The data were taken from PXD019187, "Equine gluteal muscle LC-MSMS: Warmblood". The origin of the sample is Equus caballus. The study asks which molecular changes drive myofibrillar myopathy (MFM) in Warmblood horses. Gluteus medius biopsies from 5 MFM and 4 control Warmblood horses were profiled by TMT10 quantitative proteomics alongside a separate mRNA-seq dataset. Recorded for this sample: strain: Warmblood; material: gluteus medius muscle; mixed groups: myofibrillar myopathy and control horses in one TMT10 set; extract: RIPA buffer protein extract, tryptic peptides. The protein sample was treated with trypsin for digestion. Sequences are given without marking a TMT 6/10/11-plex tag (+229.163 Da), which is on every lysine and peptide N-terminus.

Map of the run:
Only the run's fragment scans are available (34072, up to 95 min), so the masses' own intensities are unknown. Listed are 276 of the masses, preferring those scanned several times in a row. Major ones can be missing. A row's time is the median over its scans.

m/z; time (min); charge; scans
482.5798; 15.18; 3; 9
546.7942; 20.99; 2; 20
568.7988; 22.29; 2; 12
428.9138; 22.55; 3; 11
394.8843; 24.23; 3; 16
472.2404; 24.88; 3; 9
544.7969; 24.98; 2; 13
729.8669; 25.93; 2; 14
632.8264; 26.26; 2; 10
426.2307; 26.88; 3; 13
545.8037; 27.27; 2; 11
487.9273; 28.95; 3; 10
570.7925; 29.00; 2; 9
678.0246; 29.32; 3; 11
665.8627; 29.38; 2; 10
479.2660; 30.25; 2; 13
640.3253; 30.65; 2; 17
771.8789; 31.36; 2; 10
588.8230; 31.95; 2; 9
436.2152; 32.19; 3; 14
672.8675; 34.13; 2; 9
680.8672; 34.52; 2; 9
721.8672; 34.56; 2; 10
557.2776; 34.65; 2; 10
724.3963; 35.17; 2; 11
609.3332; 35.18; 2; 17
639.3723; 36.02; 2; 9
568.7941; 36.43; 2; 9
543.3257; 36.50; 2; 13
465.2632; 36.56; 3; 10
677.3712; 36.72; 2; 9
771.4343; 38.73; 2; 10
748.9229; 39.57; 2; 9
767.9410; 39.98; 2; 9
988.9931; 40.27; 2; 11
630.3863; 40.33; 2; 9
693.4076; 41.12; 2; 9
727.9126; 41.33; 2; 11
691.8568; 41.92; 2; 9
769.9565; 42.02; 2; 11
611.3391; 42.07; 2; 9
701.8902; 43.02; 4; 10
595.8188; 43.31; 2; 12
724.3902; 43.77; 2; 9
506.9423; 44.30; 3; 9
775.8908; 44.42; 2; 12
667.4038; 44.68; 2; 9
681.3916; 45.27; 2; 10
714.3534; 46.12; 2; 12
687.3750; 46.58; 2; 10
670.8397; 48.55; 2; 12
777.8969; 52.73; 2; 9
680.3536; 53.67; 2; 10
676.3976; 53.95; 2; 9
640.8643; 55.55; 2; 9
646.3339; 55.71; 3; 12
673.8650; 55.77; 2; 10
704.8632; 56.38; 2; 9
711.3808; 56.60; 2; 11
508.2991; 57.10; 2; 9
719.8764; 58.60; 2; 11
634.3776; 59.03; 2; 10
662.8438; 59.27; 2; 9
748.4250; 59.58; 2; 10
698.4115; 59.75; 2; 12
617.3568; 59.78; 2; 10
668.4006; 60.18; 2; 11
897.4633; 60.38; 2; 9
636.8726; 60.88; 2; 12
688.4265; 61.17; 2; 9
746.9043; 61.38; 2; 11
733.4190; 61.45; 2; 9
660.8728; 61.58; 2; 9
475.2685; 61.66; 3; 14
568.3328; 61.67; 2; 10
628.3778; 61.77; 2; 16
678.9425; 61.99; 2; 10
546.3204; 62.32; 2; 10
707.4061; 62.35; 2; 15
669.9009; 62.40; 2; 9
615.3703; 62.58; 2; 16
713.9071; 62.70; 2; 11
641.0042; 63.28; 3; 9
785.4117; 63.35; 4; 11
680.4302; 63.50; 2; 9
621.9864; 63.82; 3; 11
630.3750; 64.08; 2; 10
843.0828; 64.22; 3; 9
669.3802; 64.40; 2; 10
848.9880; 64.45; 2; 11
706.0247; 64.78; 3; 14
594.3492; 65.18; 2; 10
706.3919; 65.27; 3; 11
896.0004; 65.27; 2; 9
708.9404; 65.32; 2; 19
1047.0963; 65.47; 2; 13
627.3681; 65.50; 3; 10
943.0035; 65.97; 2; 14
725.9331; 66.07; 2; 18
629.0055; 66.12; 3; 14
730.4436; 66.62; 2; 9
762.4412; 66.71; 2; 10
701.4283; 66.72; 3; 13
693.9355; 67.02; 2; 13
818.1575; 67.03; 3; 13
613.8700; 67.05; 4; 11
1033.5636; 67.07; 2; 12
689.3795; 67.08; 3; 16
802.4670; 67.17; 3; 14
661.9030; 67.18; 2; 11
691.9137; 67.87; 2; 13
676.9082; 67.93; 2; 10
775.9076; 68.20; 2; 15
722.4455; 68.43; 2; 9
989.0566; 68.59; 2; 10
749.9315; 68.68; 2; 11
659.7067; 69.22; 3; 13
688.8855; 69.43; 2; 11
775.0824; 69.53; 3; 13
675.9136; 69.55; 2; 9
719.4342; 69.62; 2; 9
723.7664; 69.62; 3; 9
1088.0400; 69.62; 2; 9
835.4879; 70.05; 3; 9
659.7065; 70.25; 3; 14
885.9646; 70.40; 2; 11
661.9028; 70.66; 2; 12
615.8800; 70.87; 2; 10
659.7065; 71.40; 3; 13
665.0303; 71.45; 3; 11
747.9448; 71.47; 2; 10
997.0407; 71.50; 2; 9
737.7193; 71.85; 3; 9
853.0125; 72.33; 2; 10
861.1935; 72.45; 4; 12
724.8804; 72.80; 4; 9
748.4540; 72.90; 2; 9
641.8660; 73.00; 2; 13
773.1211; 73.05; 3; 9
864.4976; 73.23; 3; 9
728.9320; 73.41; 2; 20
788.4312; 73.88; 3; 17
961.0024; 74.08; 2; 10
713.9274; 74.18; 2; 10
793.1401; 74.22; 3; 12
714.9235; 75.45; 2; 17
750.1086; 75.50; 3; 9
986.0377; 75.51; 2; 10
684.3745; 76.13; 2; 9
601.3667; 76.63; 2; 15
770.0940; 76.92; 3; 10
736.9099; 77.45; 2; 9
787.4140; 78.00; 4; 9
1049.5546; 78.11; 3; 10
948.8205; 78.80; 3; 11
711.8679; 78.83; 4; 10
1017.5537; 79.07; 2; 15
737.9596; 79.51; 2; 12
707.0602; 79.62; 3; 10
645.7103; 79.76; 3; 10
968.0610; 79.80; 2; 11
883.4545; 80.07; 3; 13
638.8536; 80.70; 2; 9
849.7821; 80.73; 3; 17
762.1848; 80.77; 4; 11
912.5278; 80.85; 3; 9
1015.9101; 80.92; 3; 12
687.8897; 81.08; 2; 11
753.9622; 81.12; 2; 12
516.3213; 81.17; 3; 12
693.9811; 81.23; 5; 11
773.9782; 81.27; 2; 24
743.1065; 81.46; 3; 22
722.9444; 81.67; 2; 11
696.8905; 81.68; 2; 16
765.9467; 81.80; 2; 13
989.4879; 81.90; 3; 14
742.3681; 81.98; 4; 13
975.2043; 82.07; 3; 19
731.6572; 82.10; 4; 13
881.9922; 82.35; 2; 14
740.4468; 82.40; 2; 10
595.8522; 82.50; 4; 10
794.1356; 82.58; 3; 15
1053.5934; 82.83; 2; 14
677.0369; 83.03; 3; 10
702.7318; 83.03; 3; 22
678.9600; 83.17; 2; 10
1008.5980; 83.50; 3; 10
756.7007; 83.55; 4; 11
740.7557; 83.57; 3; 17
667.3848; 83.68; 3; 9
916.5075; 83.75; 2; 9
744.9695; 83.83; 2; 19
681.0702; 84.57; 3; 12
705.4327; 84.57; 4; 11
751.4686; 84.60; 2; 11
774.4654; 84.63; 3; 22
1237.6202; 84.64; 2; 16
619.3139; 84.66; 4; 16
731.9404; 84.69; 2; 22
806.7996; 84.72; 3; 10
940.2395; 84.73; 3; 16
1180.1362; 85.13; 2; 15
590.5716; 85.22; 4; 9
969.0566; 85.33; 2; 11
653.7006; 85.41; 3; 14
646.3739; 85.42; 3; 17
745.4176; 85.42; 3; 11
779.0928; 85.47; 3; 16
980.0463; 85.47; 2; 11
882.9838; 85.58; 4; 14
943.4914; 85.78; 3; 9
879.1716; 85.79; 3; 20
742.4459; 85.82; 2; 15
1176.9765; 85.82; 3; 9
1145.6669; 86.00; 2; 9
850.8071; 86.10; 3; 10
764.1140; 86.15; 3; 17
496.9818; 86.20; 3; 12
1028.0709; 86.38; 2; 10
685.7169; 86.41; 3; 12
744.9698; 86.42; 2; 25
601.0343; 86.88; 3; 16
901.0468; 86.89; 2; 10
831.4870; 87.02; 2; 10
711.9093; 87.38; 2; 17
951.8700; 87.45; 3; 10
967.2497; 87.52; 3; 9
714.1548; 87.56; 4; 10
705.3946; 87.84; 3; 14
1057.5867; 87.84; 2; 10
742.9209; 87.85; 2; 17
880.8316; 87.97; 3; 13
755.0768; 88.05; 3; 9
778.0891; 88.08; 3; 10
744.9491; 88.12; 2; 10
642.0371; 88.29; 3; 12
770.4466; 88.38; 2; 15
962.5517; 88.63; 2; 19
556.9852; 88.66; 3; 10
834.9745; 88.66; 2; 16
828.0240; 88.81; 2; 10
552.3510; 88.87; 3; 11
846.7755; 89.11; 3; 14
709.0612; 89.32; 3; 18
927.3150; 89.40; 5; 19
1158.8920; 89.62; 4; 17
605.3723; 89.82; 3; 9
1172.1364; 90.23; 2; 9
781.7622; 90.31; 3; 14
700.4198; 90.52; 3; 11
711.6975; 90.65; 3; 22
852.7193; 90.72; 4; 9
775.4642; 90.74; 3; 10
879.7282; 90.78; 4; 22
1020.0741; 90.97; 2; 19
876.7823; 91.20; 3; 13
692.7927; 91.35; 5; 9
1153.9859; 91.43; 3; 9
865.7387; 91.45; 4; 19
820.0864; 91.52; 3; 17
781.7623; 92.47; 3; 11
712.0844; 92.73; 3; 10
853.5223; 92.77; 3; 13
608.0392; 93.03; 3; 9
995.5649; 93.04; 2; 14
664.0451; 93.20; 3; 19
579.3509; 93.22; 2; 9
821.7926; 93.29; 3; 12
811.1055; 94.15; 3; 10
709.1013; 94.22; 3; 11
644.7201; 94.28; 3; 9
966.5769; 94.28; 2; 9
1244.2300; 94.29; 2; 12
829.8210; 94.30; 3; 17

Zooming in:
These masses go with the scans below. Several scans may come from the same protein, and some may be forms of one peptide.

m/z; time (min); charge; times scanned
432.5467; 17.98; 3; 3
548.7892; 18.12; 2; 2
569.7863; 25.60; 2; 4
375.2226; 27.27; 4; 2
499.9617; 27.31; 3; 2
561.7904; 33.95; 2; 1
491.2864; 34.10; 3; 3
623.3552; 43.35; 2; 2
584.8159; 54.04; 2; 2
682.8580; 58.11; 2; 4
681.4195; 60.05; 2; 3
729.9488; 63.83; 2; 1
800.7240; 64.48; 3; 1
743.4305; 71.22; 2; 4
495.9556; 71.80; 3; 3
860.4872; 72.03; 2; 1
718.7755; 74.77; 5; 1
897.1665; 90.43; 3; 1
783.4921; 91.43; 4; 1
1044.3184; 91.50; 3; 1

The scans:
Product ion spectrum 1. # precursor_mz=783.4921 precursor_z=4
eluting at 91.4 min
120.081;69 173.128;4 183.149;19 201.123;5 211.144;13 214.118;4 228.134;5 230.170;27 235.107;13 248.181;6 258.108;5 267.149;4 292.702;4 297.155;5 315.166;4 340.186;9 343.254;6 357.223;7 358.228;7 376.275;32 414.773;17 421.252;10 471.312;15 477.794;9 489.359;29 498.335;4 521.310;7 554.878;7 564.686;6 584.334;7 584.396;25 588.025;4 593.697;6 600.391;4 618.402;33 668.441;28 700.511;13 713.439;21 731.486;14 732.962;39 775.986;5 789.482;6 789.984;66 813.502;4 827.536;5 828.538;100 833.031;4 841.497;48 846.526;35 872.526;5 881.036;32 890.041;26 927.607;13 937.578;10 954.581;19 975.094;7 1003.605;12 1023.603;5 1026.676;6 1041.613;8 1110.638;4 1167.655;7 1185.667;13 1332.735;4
Proposed sequence: IKPPTLQVENISIGGVVVPLELK, very high, 99%
Protein: Protein phosphatase 3 regulatory subunit B, alpha (DNAAF10, A0A9L0TFT3)
Peak identities: 376.275 -> y1 | 489.359 -> y2 | 618.402 -> y3 | 731.486 -> y4 | 828.538 -> y5 | 414.773 -> y5++ | 927.607 -> y6 | 1026.676 -> y7 | 343.254 -> b1 | 700.511 -> b2 | 498.335 -> b5++ | 554.878 -> b6++ | 668.441 -> b8++ | 732.962 -> b9++ | 789.984 -> b10++ | 846.526 -> b11++ | 890.041 -> b12++ | 975.094 -> b14++ | 1003.605 -> b15++ | 600.391 -> y3-H2O | 881.036 -> b12-H2O++ | 937.578 -> b13-H2O++ | 173.128 -> IS-CO internal | 183.149 -> PL-CO internal | 201.123 -> IS internal | 211.144 -> PL internal | 214.118 -> GGV internal | 228.134 -> QV internal | 297.155 -> NIS-H2O internal | 315.166 -> NIS internal | 340.186 -> PLE internal | 230.170 -> whole tag

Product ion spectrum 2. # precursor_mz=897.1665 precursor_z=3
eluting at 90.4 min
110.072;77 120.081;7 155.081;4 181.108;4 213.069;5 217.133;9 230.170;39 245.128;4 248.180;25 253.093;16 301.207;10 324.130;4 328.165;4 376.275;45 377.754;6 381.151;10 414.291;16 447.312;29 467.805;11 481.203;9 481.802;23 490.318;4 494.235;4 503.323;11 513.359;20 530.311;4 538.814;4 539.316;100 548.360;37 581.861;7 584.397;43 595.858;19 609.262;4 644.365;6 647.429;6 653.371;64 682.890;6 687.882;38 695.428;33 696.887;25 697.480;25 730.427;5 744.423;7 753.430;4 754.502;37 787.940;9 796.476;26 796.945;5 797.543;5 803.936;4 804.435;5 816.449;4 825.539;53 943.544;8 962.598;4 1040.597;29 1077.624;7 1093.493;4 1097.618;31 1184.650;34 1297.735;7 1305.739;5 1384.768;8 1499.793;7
Proposed sequence: ALVAIGAHDLDSLSGPFTFTAK, very high, 99%
Protein: Phenylalanine--tRNA ligase beta subunit (FARSB, F6URU4)
Peak identities: 376.275 -> y1 | 447.312 -> y2 | 548.360 -> y3 | 695.428 -> y4 | 796.476 -> y5 | 943.544 -> y6 | 1040.597 -> y7 | 1097.618 -> y8 | 1184.650 -> y9 | 1297.735 -> y10 | 1384.768 -> y11 | 1499.793 -> y12 | 301.207 -> b1 | 414.291 -> b2 | 513.359 -> b3 | 584.397 -> b4 | 697.480 -> b5 | 754.502 -> b6 | 825.539 -> b7 | 962.598 -> b8 | 481.802 -> b8++ | 1077.624 -> b9 | 539.316 -> b9++ | 595.858 -> b10++ | 1305.739 -> b11 | 653.371 -> b11++ | 696.887 -> b12++ | 753.430 -> b13++ | 796.945 -> b14++ | 530.311 -> b9-H2O++ | 644.365 -> b11-H2O++ | 687.882 -> b12-H2O++ | 744.423 -> b13-H2O++ | 787.940 -> b14-H2O++ | 816.449 -> b15-H2O++ | 797.543 -> a7 | 155.081 -> GP internal | 217.133 -> PF-CO internal | 245.128 -> PF internal | 253.093 -> HD internal | 324.130 -> AHD internal | 381.151 -> GAHD internal | 481.203 -> HDLD internal | 110.072 -> immonium H | 120.081 -> immonium F | 230.170 -> whole tag

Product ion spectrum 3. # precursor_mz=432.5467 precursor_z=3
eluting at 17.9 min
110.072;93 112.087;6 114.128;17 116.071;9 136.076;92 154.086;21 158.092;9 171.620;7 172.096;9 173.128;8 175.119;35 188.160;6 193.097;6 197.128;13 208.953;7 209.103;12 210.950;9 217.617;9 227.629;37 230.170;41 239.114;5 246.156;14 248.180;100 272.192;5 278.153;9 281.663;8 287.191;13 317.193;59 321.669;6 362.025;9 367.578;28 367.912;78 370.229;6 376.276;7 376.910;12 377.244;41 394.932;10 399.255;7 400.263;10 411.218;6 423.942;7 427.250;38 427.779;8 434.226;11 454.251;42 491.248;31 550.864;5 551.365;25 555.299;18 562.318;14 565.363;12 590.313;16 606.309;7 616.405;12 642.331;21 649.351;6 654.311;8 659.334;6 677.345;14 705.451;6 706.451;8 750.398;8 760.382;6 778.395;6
Proposed sequence: GM(ox)GYSTHAAR, very high, 99%
Protein: NEDD8 ultimate buster 1 (A0A9L0TVA1)
Peak identities: 175.119 -> y1 | 246.156 -> y2 | 317.193 -> y3 | 454.251 -> y4 | 227.629 -> y4++ | 555.299 -> y5 | 278.153 -> y5++ | 642.331 -> y6 | 321.669 -> y6++ | 287.191 -> b1 | 434.226 -> b2 | 491.248 -> b3 | 654.311 -> b4 | 158.092 -> y1-NH3 | 370.229 -> b2-CH4SO | 427.250 -> b3-CH4SO | 590.313 -> b4-CH4SO | 677.345 -> b5-CH4SO | 778.395 -> b6-CH4SO | 411.218 -> precursor-CH4SO+++ | 209.103 -> HA internal | 239.114 -> TH internal | 110.072 -> immonium H | 112.087 -> immonium R-NH3 | 136.076 -> immonium Y | 230.170 -> whole tag

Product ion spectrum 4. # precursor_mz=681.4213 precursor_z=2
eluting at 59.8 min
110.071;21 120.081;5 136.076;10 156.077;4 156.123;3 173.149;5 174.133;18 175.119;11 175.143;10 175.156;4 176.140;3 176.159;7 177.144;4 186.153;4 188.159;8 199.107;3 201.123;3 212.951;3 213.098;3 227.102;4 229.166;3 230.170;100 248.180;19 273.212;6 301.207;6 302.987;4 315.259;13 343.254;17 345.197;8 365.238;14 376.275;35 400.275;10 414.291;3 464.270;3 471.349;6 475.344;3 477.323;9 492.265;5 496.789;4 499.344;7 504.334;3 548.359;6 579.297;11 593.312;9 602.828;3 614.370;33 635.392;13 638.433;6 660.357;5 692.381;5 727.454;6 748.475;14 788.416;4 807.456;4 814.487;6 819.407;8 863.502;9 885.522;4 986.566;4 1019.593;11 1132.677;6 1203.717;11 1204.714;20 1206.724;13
Proposed sequence: LGVDISATK, very high, 99%
Protein: Phenylalanine--tRNA ligase beta subunit (FARSB, F6URU4)
Peak identities: 376.275 -> y1 | 477.323 -> y2 | 548.359 -> y3 | 635.392 -> y4 | 748.475 -> y5 | 863.502 -> y6 | 1019.593 -> y8 | 343.254 -> b1 | 400.275 -> b2 | 499.344 -> b3 | 614.370 -> b4 | 727.454 -> b5 | 814.487 -> b6 | 885.522 -> b7 | 986.566 -> b8 | 315.259 -> a1 | 471.349 -> a3 | 230.170 -> whole tag

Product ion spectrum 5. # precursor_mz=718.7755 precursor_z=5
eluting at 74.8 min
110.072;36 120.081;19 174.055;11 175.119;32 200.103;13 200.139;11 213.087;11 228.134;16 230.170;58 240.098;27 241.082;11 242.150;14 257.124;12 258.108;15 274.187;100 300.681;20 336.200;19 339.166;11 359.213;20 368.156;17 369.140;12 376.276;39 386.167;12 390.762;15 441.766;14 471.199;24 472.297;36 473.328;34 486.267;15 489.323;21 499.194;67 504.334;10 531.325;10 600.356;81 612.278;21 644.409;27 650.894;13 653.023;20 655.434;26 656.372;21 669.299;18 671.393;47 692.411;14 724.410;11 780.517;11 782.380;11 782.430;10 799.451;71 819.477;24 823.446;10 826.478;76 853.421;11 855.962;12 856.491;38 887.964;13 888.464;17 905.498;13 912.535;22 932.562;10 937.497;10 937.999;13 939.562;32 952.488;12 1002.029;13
Proposed sequence: ELQAQLQEQQVQVEM(ox)DM(ox)SKPDLTAALR, high, 90%
Protein: Desmin (DES, A0A3Q2H6B4)
Peak identities: 175.119 -> y1 | 531.325 -> y5 | 644.409 -> y6 | 856.491 -> y8 | 650.894 -> y10++ | 724.410 -> y11++ | 359.213 -> b1 | 472.297 -> b2 | 600.356 -> b3 | 671.393 -> b4 | 799.451 -> b5 | 912.535 -> b6 | 692.411 -> y11-CH4SO++ | 782.430 -> b5-NH3 | 368.156 -> QEQ-H2O internal | 386.167 -> QEQ internal | 230.170 -> whole tag

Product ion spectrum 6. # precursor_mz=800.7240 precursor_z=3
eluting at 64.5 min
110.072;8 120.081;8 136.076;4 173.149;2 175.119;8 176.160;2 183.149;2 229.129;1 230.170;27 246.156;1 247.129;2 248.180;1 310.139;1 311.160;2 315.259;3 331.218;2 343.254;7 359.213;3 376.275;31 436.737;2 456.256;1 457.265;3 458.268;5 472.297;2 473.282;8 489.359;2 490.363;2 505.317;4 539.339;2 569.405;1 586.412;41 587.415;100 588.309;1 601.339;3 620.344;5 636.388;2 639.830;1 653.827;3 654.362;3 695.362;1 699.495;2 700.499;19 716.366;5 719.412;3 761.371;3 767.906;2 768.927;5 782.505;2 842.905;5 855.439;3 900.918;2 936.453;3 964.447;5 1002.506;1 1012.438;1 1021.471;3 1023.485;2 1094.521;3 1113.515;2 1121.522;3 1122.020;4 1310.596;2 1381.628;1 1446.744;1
Proposed sequence: ELEDRFASEASGYQDNIAR, very high, 99%
Protein: Desmin (DES, A0A3Q2H6B4)
Peak identities: 175.119 -> y1 | 246.156 -> y2 | 473.282 -> y4 | 588.309 -> y5 | 936.453 -> y8 | 1023.485 -> y9 | 1094.521 -> y10 | 1310.596 -> y12 | 1381.628 -> y13 | 359.213 -> b1 | 472.297 -> b2 | 601.339 -> b3 | 716.366 -> b4 | 436.737 -> b5++ | 653.827 -> b9++ | 761.371 -> b12++ | 842.905 -> b13++ | 964.447 -> b15++ | 1021.471 -> b16++ | 229.129 -> y2-NH3 | 456.256 -> y4-NH3 | 855.439 -> b5-NH3 | 1002.506 -> b6-NH3 | 331.218 -> a1 | 120.081 -> immonium F | 136.076 -> immonium Y | 230.170 -> whole tag

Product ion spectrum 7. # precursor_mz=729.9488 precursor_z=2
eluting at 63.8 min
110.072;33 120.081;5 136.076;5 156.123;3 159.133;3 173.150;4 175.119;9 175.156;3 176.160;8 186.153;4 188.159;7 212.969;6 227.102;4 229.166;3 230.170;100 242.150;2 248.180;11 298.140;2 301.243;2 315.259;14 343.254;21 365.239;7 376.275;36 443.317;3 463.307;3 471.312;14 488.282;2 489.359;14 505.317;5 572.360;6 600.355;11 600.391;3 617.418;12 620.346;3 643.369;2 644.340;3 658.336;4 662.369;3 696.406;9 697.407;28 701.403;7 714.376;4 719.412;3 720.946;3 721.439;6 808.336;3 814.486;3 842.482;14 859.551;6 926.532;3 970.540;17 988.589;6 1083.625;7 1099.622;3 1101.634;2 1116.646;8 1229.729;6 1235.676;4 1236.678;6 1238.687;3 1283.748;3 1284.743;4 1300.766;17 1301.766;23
Proposed sequence: LQEEIQLK, very high, 99%
Protein: Desmin (DES, A0A3Q2H6B4)
Peak identities: 376.275 -> y1 | 489.359 -> y2 | 617.418 -> y3 | 859.551 -> y5 | 988.589 -> y6 | 1116.646 -> y7 | 343.254 -> b1 | 471.312 -> b2 | 600.355 -> b3 | 842.482 -> b5 | 970.540 -> b6 | 1083.625 -> b7 | 600.391 -> y3-NH3 | 1099.622 -> y7-NH3 | 315.259 -> a1 | 443.317 -> a2 | 572.360 -> a3 | 814.486 -> a5 | 720.946 -> precursor-H2O++ | 721.439 -> precursor-NH3++ | 230.170 -> whole tag

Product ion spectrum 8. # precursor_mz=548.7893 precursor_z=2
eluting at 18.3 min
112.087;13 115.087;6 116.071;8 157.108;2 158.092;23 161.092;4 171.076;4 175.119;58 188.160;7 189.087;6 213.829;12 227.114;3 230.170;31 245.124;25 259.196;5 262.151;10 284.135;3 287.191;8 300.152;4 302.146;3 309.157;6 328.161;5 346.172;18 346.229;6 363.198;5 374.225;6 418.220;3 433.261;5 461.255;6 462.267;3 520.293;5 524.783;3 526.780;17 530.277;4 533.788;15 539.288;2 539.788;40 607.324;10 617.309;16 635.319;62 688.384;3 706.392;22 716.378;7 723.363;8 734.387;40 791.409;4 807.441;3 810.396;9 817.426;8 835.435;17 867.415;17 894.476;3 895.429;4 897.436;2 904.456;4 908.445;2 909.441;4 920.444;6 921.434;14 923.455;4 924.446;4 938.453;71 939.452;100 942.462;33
Proposed sequence: GSSSSVTSR, very high, 99%
Protein: Desmin (DES, A0A3Q2H6B4)
Peak identities: 175.119 -> y1 | 262.151 -> y2 | 363.198 -> y3 | 462.267 -> y4 | 723.363 -> y7 | 810.396 -> y8 | 287.191 -> b1 | 374.225 -> b2 | 461.255 -> b3 | 635.319 -> b5 | 734.387 -> b6 | 835.435 -> b7 | 157.108 -> y1-H2O | 158.092 -> y1-NH3 | 245.124 -> y2-NH3 | 346.172 -> y3-NH3 | 530.277 -> b4-H2O | 617.309 -> b5-H2O | 716.378 -> b6-H2O | 817.426 -> b7-H2O | 904.456 -> b8-H2O | 259.196 -> a1 | 346.229 -> a2 | 433.261 -> a3 | 607.324 -> a5 | 706.392 -> a6 | 807.441 -> a7 | 539.788 -> precursor-H2O++ | 161.092 -> TS-CO internal | 171.076 -> TS-H2O internal | 189.087 -> TS internal | 112.087 -> immonium R-NH3 | 230.170 -> whole tag

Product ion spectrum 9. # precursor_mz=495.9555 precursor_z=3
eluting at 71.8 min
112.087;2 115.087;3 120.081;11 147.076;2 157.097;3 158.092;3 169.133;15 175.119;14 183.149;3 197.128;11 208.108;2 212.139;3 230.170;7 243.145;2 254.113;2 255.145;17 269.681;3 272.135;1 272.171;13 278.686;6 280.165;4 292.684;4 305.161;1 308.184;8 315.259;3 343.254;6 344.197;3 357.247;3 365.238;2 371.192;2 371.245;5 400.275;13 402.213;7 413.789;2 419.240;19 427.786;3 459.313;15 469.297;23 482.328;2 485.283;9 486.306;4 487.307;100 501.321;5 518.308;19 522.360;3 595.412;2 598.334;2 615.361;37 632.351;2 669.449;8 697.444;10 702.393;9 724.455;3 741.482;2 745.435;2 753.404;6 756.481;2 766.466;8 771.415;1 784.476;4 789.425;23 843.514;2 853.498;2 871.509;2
Proposed sequence: LGSPLSSPVFPR, very high, 99%
Protein: Desmin (DES, A0A3Q2H6B4)
Peak identities: 175.119 -> y1 | 272.171 -> y2 | 419.240 -> y3 | 518.308 -> y4 | 615.361 -> y5 | 308.184 -> y5++ | 702.393 -> y6 | 789.425 -> y7 | 343.254 -> b1 | 400.275 -> b2 | 487.307 -> b3 | 697.444 -> b5 | 784.476 -> b6 | 871.509 -> b7 | 158.092 -> y1-NH3 | 255.145 -> y2-NH3 | 402.213 -> y3-NH3 | 598.334 -> y5-NH3 | 771.415 -> y7-H2O | 469.297 -> b3-H2O | 766.466 -> b6-H2O | 853.498 -> b7-H2O | 315.259 -> a1 | 459.313 -> a3 | 669.449 -> a5 | 756.481 -> a6 | 843.514 -> a7 | 169.133 -> PV-CO internal | 197.128 -> PV internal | 344.197 -> PVF internal | 371.192 -> SSPV internal | 112.087 -> immonium R-NH3 | 120.081 -> immonium F | 230.170 -> whole tag

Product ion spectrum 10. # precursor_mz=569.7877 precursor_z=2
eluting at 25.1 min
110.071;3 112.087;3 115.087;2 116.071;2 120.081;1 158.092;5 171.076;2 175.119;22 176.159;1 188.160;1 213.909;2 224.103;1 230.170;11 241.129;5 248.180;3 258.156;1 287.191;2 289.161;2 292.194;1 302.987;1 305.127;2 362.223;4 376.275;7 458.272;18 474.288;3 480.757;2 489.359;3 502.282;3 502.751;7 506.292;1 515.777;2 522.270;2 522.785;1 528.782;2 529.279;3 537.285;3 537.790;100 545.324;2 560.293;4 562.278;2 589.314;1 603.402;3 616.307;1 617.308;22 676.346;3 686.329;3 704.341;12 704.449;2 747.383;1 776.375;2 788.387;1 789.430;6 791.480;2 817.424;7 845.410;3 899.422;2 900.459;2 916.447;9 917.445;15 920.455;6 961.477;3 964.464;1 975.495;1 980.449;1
Proposed sequence: GTNDSLM(ox)R, very high, 99%
Protein: Desmin (DES, A0A3Q2H6B4)
Peak identities: 175.119 -> y1 | 522.270 -> y4 | 287.191 -> b1 | 502.282 -> b3 | 617.308 -> b4 | 704.341 -> b5 | 817.424 -> b6 | 964.464 -> b7 | 158.092 -> y1-NH3 | 258.156 -> y2-CH4SO | 305.127 -> y2-NH3 | 458.272 -> y4-CH4SO | 788.387 -> y7-CH4SO | 686.329 -> b5-H2O | 900.459 -> b7-CH4SO | 474.288 -> a3 | 589.314 -> a4 | 676.346 -> a5 | 789.430 -> a6 | 537.790 -> precursor-CH4SO++ | 112.087 -> immonium R-NH3 | 230.170 -> whole tag

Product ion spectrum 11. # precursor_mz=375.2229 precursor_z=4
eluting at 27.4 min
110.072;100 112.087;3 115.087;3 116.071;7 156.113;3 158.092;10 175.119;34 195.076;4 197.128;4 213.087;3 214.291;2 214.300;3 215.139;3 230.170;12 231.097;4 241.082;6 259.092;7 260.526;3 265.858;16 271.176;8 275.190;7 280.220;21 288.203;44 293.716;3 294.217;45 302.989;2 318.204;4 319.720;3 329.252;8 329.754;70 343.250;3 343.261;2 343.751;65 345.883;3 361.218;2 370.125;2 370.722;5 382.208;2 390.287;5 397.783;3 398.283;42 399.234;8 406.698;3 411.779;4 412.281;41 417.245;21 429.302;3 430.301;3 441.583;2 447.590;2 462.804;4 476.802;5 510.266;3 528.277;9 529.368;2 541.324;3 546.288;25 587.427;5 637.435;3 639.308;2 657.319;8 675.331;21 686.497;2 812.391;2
Proposed sequence: KVHEEEIR, very high, 99%
Protein: Desmin (DES, A0A3Q2H6B4)
Peak identities: 175.119 -> y1 | 288.203 -> y2 | 417.245 -> y3 | 546.288 -> y4 | 675.331 -> y5 | 812.391 -> y6 | 406.698 -> y6++ | 587.427 -> b1 | 294.217 -> b1++ | 686.497 -> b2 | 343.751 -> b2++ | 412.281 -> b3++ | 275.190 -> b3+++ | 476.802 -> b4++ | 318.204 -> b4+++ | 541.324 -> b5++ | 361.218 -> b5+++ | 158.092 -> y1-NH3 | 271.176 -> y2-NH3 | 399.234 -> y3-H2O | 528.277 -> y4-H2O | 657.319 -> y5-H2O | 370.722 -> precursor-H2O++++ | 231.097 -> EE-CO internal | 241.082 -> EE-H2O internal | 259.092 -> EE internal | 110.072 -> immonium H | 112.087 -> immonium R-NH3 | 230.170 -> whole tag

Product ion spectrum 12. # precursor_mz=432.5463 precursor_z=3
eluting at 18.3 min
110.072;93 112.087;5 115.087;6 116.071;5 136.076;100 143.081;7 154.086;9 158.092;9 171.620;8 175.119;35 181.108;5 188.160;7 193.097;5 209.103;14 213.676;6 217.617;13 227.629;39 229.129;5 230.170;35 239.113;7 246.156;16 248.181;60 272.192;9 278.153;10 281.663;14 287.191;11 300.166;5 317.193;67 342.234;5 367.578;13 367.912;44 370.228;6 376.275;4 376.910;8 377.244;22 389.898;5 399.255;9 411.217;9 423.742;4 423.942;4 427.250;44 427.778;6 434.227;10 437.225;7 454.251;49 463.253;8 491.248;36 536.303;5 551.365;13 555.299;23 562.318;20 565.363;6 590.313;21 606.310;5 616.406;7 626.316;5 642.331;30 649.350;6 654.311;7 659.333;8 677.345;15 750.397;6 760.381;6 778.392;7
Same precursor as scan 3 and at about the same time. Recurring here: that scan's y1, y2, y3, y4, y4++, y5, y5++ and y6.
Proposed sequence: GM(ox)GYSTHAAR, very high, 99%
Protein: NEDD8 ultimate buster 1 (A0A9L0TVA1)
Peak identities: 175.119 -> y1 | 246.156 -> y2 | 317.193 -> y3 | 454.251 -> y4 | 227.629 -> y4++ | 555.299 -> y5 | 278.153 -> y5++ | 642.331 -> y6 | 287.191 -> b1 | 434.227 -> b2 | 491.248 -> b3 | 654.311 -> b4 | 158.092 -> y1-NH3 | 229.129 -> y2-NH3 | 300.166 -> y3-NH3 | 437.225 -> y4-NH3 | 370.228 -> b2-CH4SO | 427.250 -> b3-CH4SO | 590.313 -> b4-CH4SO | 677.345 -> b5-CH4SO | 778.392 -> b6-CH4SO | 463.253 -> a3 | 626.316 -> a4 | 411.217 -> precursor-CH4SO+++ | 115.087 -> AA-CO internal | 143.081 -> AA internal | 181.108 -> HA-CO internal | 209.103 -> HA internal | 239.113 -> TH internal | 110.072 -> immonium H | 112.087 -> immonium R-NH3 | 136.076 -> immonium Y | 230.170 -> whole tag

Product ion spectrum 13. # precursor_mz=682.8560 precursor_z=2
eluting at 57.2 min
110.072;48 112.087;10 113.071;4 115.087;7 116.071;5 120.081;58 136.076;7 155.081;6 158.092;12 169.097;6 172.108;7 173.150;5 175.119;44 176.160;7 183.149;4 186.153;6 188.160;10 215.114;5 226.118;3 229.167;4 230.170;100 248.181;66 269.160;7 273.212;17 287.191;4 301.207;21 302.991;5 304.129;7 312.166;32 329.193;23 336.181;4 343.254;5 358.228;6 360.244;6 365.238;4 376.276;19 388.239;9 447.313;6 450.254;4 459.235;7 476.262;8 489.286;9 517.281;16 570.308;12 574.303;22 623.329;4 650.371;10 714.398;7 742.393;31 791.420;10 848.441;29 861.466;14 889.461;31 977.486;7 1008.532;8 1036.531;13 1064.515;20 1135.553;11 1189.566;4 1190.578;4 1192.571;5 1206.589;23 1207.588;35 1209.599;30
Proposed sequence: ASEGPAFFPGR, very high, 99%
Protein: Phenylalanine--tRNA ligase beta subunit (FARSB, F6URU4)
Peak identities: 175.119 -> y1 | 329.193 -> y3 | 476.262 -> y4 | 623.329 -> y5 | 312.166 -> y5++ | 791.420 -> y7 | 848.441 -> y8 | 977.486 -> y9 | 1064.515 -> y10 | 301.207 -> b1 | 388.239 -> b2 | 517.281 -> b3 | 574.303 -> b4 | 742.393 -> b6 | 889.461 -> b7 | 1036.531 -> b8 | 158.092 -> y1-NH3 | 215.114 -> y2-NH3 | 459.235 -> y4-NH3 | 273.212 -> a1 | 360.244 -> a2 | 489.286 -> a3 | 714.398 -> a6 | 861.466 -> a7 | 1008.532 -> a8 | 155.081 -> GP internal | 169.097 -> PA internal | 226.118 -> GPA internal | 112.087 -> immonium R-NH3 | 120.081 -> immonium F | 230.170 -> whole tag

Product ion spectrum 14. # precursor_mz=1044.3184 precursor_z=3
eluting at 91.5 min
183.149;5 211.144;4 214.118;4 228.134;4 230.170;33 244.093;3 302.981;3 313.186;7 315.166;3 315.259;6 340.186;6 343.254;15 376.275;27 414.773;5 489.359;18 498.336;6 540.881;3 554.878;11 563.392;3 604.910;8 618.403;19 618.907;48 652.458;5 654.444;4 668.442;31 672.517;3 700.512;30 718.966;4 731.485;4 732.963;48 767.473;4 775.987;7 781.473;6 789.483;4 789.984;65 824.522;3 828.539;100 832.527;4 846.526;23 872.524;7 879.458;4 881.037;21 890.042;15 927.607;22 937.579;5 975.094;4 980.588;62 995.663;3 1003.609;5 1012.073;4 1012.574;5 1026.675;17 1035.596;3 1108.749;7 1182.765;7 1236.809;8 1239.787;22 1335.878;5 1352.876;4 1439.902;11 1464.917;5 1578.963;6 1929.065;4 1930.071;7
The same neutral mass as scan 1, in a different charge state and at about the same time. The peaks in common include that scan's y1, y2, y3, y4, y5, y5++, y6 and y7.
Proposed sequence: IKPPTLQVENISIGGVVVPLELK, very high, 99%
Protein: Protein phosphatase 3 regulatory subunit B, alpha (DNAAF10, A0A9L0TFT3)
Peak identities: 376.275 -> y1 | 489.359 -> y2 | 618.403 -> y3 | 731.485 -> y4 | 828.539 -> y5 | 414.773 -> y5++ | 927.607 -> y6 | 1026.675 -> y7 | 1182.765 -> y9 | 1239.787 -> y10 | 1352.876 -> y11 | 1439.902 -> y12 | 343.254 -> b1 | 700.512 -> b2 | 995.663 -> b5 | 498.336 -> b5++ | 1108.749 -> b6 | 554.878 -> b6++ | 1236.809 -> b7 | 618.907 -> b7++ | 1335.878 -> b8 | 668.442 -> b8++ | 1464.917 -> b9 | 732.963 -> b9++ | 1578.963 -> b10 | 789.984 -> b10++ | 846.526 -> b11++ | 890.042 -> b12++ | 975.094 -> b14++ | 1003.609 -> b15++ | 781.473 -> b10-NH3++ | 881.037 -> b12-H2O++ | 937.579 -> b13-H2O++ | 315.259 -> a1 | 672.517 -> a2 | 183.149 -> PL-CO internal | 211.144 -> PL internal | 214.118 -> GGV internal | 228.134 -> QV internal | 244.093 -> EN internal | 313.186 -> GGVV internal | 315.166 -> NIS internal | 340.186 -> PLE internal | 230.170 -> whole tag

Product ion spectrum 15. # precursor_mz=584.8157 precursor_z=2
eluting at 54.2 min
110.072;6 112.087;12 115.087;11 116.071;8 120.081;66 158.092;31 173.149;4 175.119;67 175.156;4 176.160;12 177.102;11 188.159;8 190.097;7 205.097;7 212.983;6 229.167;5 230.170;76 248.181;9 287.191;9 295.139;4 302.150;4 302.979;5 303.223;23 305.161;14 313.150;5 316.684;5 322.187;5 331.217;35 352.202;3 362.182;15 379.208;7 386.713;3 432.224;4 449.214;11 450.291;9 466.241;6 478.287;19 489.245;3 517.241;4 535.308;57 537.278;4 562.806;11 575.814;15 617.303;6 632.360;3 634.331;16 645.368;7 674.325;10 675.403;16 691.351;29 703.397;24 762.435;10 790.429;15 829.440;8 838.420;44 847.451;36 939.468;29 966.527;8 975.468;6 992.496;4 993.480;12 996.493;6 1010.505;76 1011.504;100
Proposed sequence: TFGPASGFR, very high, 99%
Protein: Desmin (DES, A0A3Q2H6B4)
Peak identities: 175.119 -> y1 | 322.187 -> y2 | 379.208 -> y3 | 466.241 -> y4 | 537.278 -> y5 | 634.331 -> y6 | 691.351 -> y7 | 838.420 -> y8 | 331.217 -> b1 | 478.287 -> b2 | 535.308 -> b3 | 632.360 -> b4 | 703.397 -> b5 | 790.429 -> b6 | 847.451 -> b7 | 158.092 -> y1-NH3 | 305.161 -> y2-NH3 | 362.182 -> y3-NH3 | 449.214 -> y4-NH3 | 617.303 -> y6-NH3 | 674.325 -> y7-NH3 | 829.440 -> b7-H2O | 303.223 -> a1 | 450.291 -> a2 | 675.403 -> a5 | 762.435 -> a6 | 575.814 -> precursor-H2O++ | 177.102 -> FG-CO internal | 205.097 -> FG internal | 302.150 -> FGP internal | 313.150 -> GPAS internal | 112.087 -> immonium R-NH3 | 120.081 -> immonium F | 230.170 -> whole tag

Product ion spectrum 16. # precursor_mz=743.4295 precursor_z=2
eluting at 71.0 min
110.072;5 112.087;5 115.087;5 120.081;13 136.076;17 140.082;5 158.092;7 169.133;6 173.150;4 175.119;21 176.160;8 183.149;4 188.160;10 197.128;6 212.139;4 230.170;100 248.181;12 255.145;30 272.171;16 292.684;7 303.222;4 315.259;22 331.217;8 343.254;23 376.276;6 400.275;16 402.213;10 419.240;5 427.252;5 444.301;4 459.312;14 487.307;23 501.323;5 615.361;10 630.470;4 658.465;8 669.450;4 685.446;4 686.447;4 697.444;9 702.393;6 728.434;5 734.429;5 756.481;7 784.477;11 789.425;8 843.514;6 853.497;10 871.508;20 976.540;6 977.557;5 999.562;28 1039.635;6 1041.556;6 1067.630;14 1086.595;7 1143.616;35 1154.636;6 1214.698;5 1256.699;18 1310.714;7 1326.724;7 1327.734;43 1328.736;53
The same neutral mass as scan 9, in a different charge state. The peaks in common include scan 9's b6, b7, y1, y2, y3, y5, y6 and y7.
Proposed sequence: LGSPLSSPVFPR, very high, 99%
Protein: Desmin (DES, A0A3Q2H6B4)
Peak identities: 175.119 -> y1 | 272.171 -> y2 | 419.240 -> y3 | 615.361 -> y5 | 702.393 -> y6 | 789.425 -> y7 | 999.562 -> y9 | 1086.595 -> y10 | 1143.616 -> y11 | 343.254 -> b1 | 400.275 -> b2 | 487.307 -> b3 | 697.444 -> b5 | 784.477 -> b6 | 871.508 -> b7 | 1067.630 -> b9 | 1214.698 -> b10 | 158.092 -> y1-NH3 | 255.145 -> y2-NH3 | 402.213 -> y3-NH3 | 853.497 -> b7-H2O | 315.259 -> a1 | 459.312 -> a3 | 669.450 -> a5 | 756.481 -> a6 | 843.514 -> a7 | 1039.635 -> a9 | 734.429 -> precursor-H2O++ | 169.133 -> PV-CO internal | 197.128 -> PV internal | 112.087 -> immonium R-NH3 | 120.081 -> immonium F | 230.170 -> whole tag

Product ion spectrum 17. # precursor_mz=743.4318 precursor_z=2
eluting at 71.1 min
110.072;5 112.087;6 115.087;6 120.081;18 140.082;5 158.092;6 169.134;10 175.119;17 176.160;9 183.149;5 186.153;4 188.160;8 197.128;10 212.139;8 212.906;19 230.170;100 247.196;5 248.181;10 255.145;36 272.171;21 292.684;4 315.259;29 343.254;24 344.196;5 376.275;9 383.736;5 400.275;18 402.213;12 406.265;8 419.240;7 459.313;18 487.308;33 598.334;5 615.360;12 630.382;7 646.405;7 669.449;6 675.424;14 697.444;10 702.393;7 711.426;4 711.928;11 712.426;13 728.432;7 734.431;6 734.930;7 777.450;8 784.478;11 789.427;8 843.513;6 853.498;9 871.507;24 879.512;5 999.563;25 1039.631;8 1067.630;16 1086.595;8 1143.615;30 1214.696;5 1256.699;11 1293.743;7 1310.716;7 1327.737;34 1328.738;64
The same neutral mass as scan 9, at another charge. The peaks in common include that scan's b6, b7, y1, y2, y3, y5, y6 and y7.
Proposed sequence: LGSPLSSPVFPR, very high, 99%
Protein: Desmin (DES, A0A3Q2H6B4)
Peak identities: 175.119 -> y1 | 272.171 -> y2 | 419.240 -> y3 | 615.360 -> y5 | 702.393 -> y6 | 789.427 -> y7 | 999.563 -> y9 | 1086.595 -> y10 | 1143.615 -> y11 | 343.254 -> b1 | 400.275 -> b2 | 487.308 -> b3 | 697.444 -> b5 | 784.478 -> b6 | 871.507 -> b7 | 1067.630 -> b9 | 1214.696 -> b10 | 158.092 -> y1-NH3 | 255.145 -> y2-NH3 | 402.213 -> y3-NH3 | 598.334 -> y5-NH3 | 853.498 -> b7-H2O | 1293.743 -> b11-H2O | 315.259 -> a1 | 459.313 -> a3 | 669.449 -> a5 | 843.513 -> a7 | 1039.631 -> a9 | 734.431 -> precursor-H2O++ | 169.134 -> PV-CO internal | 197.128 -> PV internal | 344.196 -> PVF internal | 112.087 -> immonium R-NH3 | 120.081 -> immonium F | 230.170 -> whole tag | 734.930 -> precursor-H2O++ M+1

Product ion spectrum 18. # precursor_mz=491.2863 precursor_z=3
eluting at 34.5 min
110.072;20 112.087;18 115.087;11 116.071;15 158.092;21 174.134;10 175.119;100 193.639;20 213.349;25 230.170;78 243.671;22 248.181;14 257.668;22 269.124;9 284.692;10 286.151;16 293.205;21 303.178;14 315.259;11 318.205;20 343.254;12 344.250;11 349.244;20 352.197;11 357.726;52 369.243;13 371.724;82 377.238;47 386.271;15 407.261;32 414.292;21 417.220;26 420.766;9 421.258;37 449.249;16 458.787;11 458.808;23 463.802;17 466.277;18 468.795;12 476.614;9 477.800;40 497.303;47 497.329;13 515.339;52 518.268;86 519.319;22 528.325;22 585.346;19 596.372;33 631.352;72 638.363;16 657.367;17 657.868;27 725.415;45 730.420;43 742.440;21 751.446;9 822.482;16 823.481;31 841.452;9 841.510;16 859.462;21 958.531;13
Proposed sequence: RQVEVLTNQR, very high, 99%
Protein: Desmin (DES, A0A3Q2H6B4)
Peak identities: 175.119 -> y1 | 303.178 -> y2 | 417.220 -> y3 | 518.268 -> y4 | 631.352 -> y5 | 730.420 -> y6 | 859.462 -> y7 | 958.531 -> y8 | 386.271 -> b1 | 193.639 -> b1++ | 257.668 -> b2++ | 742.440 -> b4 | 371.724 -> b4++ | 841.510 -> b5 | 421.258 -> b5++ | 477.800 -> b6++ | 528.325 -> b7++ | 585.346 -> b8++ | 158.092 -> y1-NH3 | 286.151 -> y2-NH3 | 841.452 -> y7-H2O | 497.303 -> b2-NH3 | 596.372 -> b3-NH3 | 725.415 -> b4-NH3 | 468.795 -> b6-H2O++ | 519.319 -> b7-H2O++ | 112.087 -> immonium R-NH3 | 230.170 -> whole tag

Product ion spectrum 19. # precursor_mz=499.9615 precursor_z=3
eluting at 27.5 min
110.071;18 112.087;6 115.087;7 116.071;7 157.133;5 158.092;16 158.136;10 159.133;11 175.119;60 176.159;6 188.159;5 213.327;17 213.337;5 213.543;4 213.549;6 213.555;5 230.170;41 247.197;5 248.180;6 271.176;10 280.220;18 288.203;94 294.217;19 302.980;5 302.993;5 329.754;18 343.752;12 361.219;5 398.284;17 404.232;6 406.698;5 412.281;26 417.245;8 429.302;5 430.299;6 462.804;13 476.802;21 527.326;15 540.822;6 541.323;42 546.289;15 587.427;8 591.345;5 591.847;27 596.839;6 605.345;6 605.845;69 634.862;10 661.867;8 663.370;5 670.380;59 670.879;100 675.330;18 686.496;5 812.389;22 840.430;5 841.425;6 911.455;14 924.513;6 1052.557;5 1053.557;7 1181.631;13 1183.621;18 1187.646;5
The same neutral mass as scan 11, in a different charge state and at about the same time. Recurring here: scan 11's b5++, y1, y2, y3, y4, y5, y6 and y6++.
Proposed sequence: KVHEEEIR, very high, 99%
Protein: Desmin (DES, A0A3Q2H6B4)
Peak identities: 175.119 -> y1 | 288.203 -> y2 | 417.245 -> y3 | 546.289 -> y4 | 675.330 -> y5 | 812.389 -> y6 | 406.698 -> y6++ | 911.455 -> y7 | 587.427 -> b1 | 294.217 -> b1++ | 686.496 -> b2 | 343.752 -> b2++ | 412.281 -> b3++ | 476.802 -> b4++ | 541.323 -> b5++ | 605.845 -> b6++ | 158.092 -> y1-NH3 | 271.176 -> y2-NH3 | 596.839 -> b6-H2O++ | 110.071 -> immonium H | 112.087 -> immonium R-NH3 | 230.170 -> whole tag

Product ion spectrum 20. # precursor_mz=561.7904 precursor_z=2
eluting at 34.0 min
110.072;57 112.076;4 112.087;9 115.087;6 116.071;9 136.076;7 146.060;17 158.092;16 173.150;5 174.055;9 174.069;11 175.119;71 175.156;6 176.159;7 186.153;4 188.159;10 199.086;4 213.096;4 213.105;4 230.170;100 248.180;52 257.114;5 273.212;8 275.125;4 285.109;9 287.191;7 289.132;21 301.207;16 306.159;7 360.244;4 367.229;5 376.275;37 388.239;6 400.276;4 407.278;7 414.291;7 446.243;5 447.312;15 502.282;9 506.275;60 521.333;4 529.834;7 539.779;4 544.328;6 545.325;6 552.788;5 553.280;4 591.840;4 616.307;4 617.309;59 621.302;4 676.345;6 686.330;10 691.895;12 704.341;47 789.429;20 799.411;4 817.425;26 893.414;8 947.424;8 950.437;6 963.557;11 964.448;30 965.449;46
Against scan 10, the neutral mass is about 15.99 Da lighter. Shared peaks include that scan's b1, b3, b4, b5, b6 and y1. Shifted by that mass: that scan's y4 to 506.275.
Proposed sequence: GTNDSLMR, very high, 99%
Protein: Desmin (DES, A0A3Q2H6B4)
Peak identities: 175.119 -> y1 | 306.159 -> y2 | 506.275 -> y4 | 621.302 -> y5 | 287.191 -> b1 | 388.239 -> b2 | 502.282 -> b3 | 617.309 -> b4 | 704.341 -> b5 | 817.425 -> b6 | 158.092 -> y1-NH3 | 289.132 -> y2-NH3 | 686.330 -> b5-H2O | 799.411 -> b6-H2O | 360.244 -> a2 | 676.345 -> a5 | 789.429 -> a6 | 552.788 -> precursor-H2O++ | 553.280 -> precursor-NH3++ | 112.087 -> immonium R-NH3 | 230.170 -> whole tag

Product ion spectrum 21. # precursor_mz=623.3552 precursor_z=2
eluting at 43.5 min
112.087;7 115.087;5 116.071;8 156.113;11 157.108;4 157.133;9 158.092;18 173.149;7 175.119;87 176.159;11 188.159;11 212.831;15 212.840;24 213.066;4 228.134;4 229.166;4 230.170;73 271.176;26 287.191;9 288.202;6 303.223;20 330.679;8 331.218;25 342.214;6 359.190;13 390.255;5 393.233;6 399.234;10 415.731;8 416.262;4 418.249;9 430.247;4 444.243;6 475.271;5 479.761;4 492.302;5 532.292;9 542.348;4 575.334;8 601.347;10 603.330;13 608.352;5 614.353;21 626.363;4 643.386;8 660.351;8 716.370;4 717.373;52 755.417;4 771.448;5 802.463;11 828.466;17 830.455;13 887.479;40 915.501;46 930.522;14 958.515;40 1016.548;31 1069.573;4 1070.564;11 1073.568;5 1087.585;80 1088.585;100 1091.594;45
Proposed sequence: TSGGAGGLGALR, very high, 99%
Protein: Desmin (DES, A0A3Q2H6B4)
Peak identities: 175.119 -> y1 | 288.202 -> y2 | 416.262 -> y4 | 643.386 -> y7 | 771.448 -> y9 | 828.466 -> y10 | 915.501 -> y11 | 331.218 -> b1 | 418.249 -> b2 | 475.271 -> b3 | 532.292 -> b4 | 603.330 -> b5 | 660.351 -> b6 | 717.373 -> b7 | 830.455 -> b8 | 887.479 -> b9 | 958.515 -> b10 | 157.108 -> y1-H2O | 158.092 -> y1-NH3 | 271.176 -> y2-NH3 | 342.214 -> y3-NH3 | 399.234 -> y4-NH3 | 626.363 -> y7-NH3 | 303.223 -> a1 | 390.255 -> a2 | 575.334 -> a5 | 802.463 -> a8 | 930.522 -> a10 | 614.353 -> precursor-H2O++ | 228.134 -> GGL internal | 112.087 -> immonium R-NH3 | 230.170 -> whole tag

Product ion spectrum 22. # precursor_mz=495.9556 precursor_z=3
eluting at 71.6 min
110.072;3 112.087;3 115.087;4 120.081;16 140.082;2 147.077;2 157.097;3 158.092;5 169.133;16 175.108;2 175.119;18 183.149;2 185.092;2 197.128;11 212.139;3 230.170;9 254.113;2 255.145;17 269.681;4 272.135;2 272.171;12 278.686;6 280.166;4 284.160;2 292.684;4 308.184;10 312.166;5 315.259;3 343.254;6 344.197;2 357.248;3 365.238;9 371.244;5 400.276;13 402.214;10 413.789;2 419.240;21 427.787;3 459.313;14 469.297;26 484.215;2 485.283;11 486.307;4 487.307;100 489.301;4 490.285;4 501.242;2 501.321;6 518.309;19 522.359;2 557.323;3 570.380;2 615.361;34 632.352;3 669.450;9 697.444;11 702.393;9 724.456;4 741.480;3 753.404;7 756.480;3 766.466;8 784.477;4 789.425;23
The same precursor as scan 9 and at about the same time. Recurring here: scan 9's y1, y2, y3, y4, y5, y5++, y6 and y7.
Proposed sequence: LGSPLSSPVFPR, very high, 99%
Protein: Desmin (DES, A0A3Q2H6B4)
Peak identities: 175.119 -> y1 | 272.171 -> y2 | 419.240 -> y3 | 518.309 -> y4 | 615.361 -> y5 | 308.184 -> y5++ | 702.393 -> y6 | 789.425 -> y7 | 343.254 -> b1 | 400.276 -> b2 | 487.307 -> b3 | 697.444 -> b5 | 784.477 -> b6 | 158.092 -> y1-NH3 | 255.145 -> y2-NH3 | 402.214 -> y3-NH3 | 469.297 -> b3-H2O | 766.466 -> b6-H2O | 315.259 -> a1 | 459.313 -> a3 | 669.450 -> a5 | 756.480 -> a6 | 490.285 -> precursor-NH3+++ | 157.097 -> SP-CO internal | 169.133 -> PV-CO internal | 185.092 -> SP internal | 197.128 -> PV internal | 284.160 -> SPV internal | 344.197 -> PVF internal | 112.087 -> immonium R-NH3 | 120.081 -> immonium F | 230.170 -> whole tag

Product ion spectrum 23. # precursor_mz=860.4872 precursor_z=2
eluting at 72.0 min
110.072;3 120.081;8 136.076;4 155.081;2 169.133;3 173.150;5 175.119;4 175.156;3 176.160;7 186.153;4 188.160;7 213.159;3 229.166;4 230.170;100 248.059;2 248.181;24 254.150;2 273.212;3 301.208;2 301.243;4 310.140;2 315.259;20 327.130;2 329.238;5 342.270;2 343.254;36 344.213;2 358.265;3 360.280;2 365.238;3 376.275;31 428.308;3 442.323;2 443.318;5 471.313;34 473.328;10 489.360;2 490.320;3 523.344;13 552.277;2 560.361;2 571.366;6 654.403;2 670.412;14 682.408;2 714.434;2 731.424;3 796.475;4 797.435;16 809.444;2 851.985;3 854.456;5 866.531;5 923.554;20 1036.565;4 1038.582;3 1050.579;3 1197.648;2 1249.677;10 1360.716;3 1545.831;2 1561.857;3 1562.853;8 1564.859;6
Proposed sequence: IQPNDGPVFFK, very high, 99%
Protein: Protein phosphatase 3 regulatory subunit B, alpha (DNAAF10, A0A9L0TFT3)
Peak identities: 376.275 -> y1 | 523.344 -> y2 | 670.412 -> y3 | 866.531 -> y5 | 923.554 -> y6 | 1038.582 -> y7 | 1249.677 -> y9 | 343.254 -> b1 | 471.313 -> b2 | 682.408 -> b4 | 797.435 -> b5 | 854.456 -> b6 | 1050.579 -> b8 | 1197.648 -> b9 | 358.265 -> y1-H2O | 1360.716 -> y10-NH3 | 315.259 -> a1 | 443.318 -> a2 | 851.985 -> precursor-NH3++ | 155.081 -> GP internal | 254.150 -> GPV internal | 327.130 -> PND internal | 120.081 -> immonium F | 230.170 -> whole tag

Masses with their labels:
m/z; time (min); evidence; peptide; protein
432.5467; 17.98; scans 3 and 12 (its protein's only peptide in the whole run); GM(ox)GYSTHAAR; NEDD8 ultimate buster 1 (A0A9L0TVA1) (rests on one peptide)
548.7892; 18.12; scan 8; GSSSSVTSR; DES
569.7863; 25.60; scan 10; GTNDSLM(ox)R; DES
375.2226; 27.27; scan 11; KVHEEEIR; DES
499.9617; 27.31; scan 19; KVHEEEIR; DES
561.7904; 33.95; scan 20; GTNDSLMR; DES
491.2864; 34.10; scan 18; RQVEVLTNQR; DES
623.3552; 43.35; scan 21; TSGGAGGLGALR; DES
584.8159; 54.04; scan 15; TFGPASGFR; DES
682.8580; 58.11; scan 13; ASEGPAFFPGR; FARSB
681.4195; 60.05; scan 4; LGVDISATK; FARSB
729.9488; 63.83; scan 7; LQEEIQLK; DES
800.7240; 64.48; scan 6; ELEDRFASEASGYQDNIAR; DES
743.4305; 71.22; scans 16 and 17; LGSPLSSPVFPR; DES
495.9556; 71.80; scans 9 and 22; LGSPLSSPVFPR; DES
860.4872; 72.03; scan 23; IQPNDGPVFFK; DNAAF10
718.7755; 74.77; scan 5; ELQAQLQEQQVQVEM(ox)DM(ox)SKPDLTAALR; DES
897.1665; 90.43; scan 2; ALVAIGAHDLDSLSGPFTFTAK; FARSB
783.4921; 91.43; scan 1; IKPPTLQVENISIGGVVVPLELK; DNAAF10
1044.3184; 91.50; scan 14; IKPPTLQVENISIGGVVVPLELK; DNAAF10

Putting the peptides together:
- Scans 1, 14 and 23: 2 peptides of Protein phosphatase 3 regulatory subunit B, alpha (DNAAF10, A0A9L0TFT3). These scans cover residues 16-26 and 52-74 of its 279 residues.
- Scans 2, 4 and 13: 3 peptides of Phenylalanine--tRNA ligase beta subunit (FARSB, F6URU4). These scans cover residues 176-197, 448-456 and 558-568 of its 610 residues.
- Scans 5, 6, 7, 8, 9, 10, 11, 15, 16, 17, 18, 19, 20, 21 and 22: 10 peptides of Desmin (DES, A0A3Q2H6B4). These scans cover residues 17-37, 44-52, 59-70, 163-172, 193-200, 240-274, 339-346 and 350-368 of its 494 residues.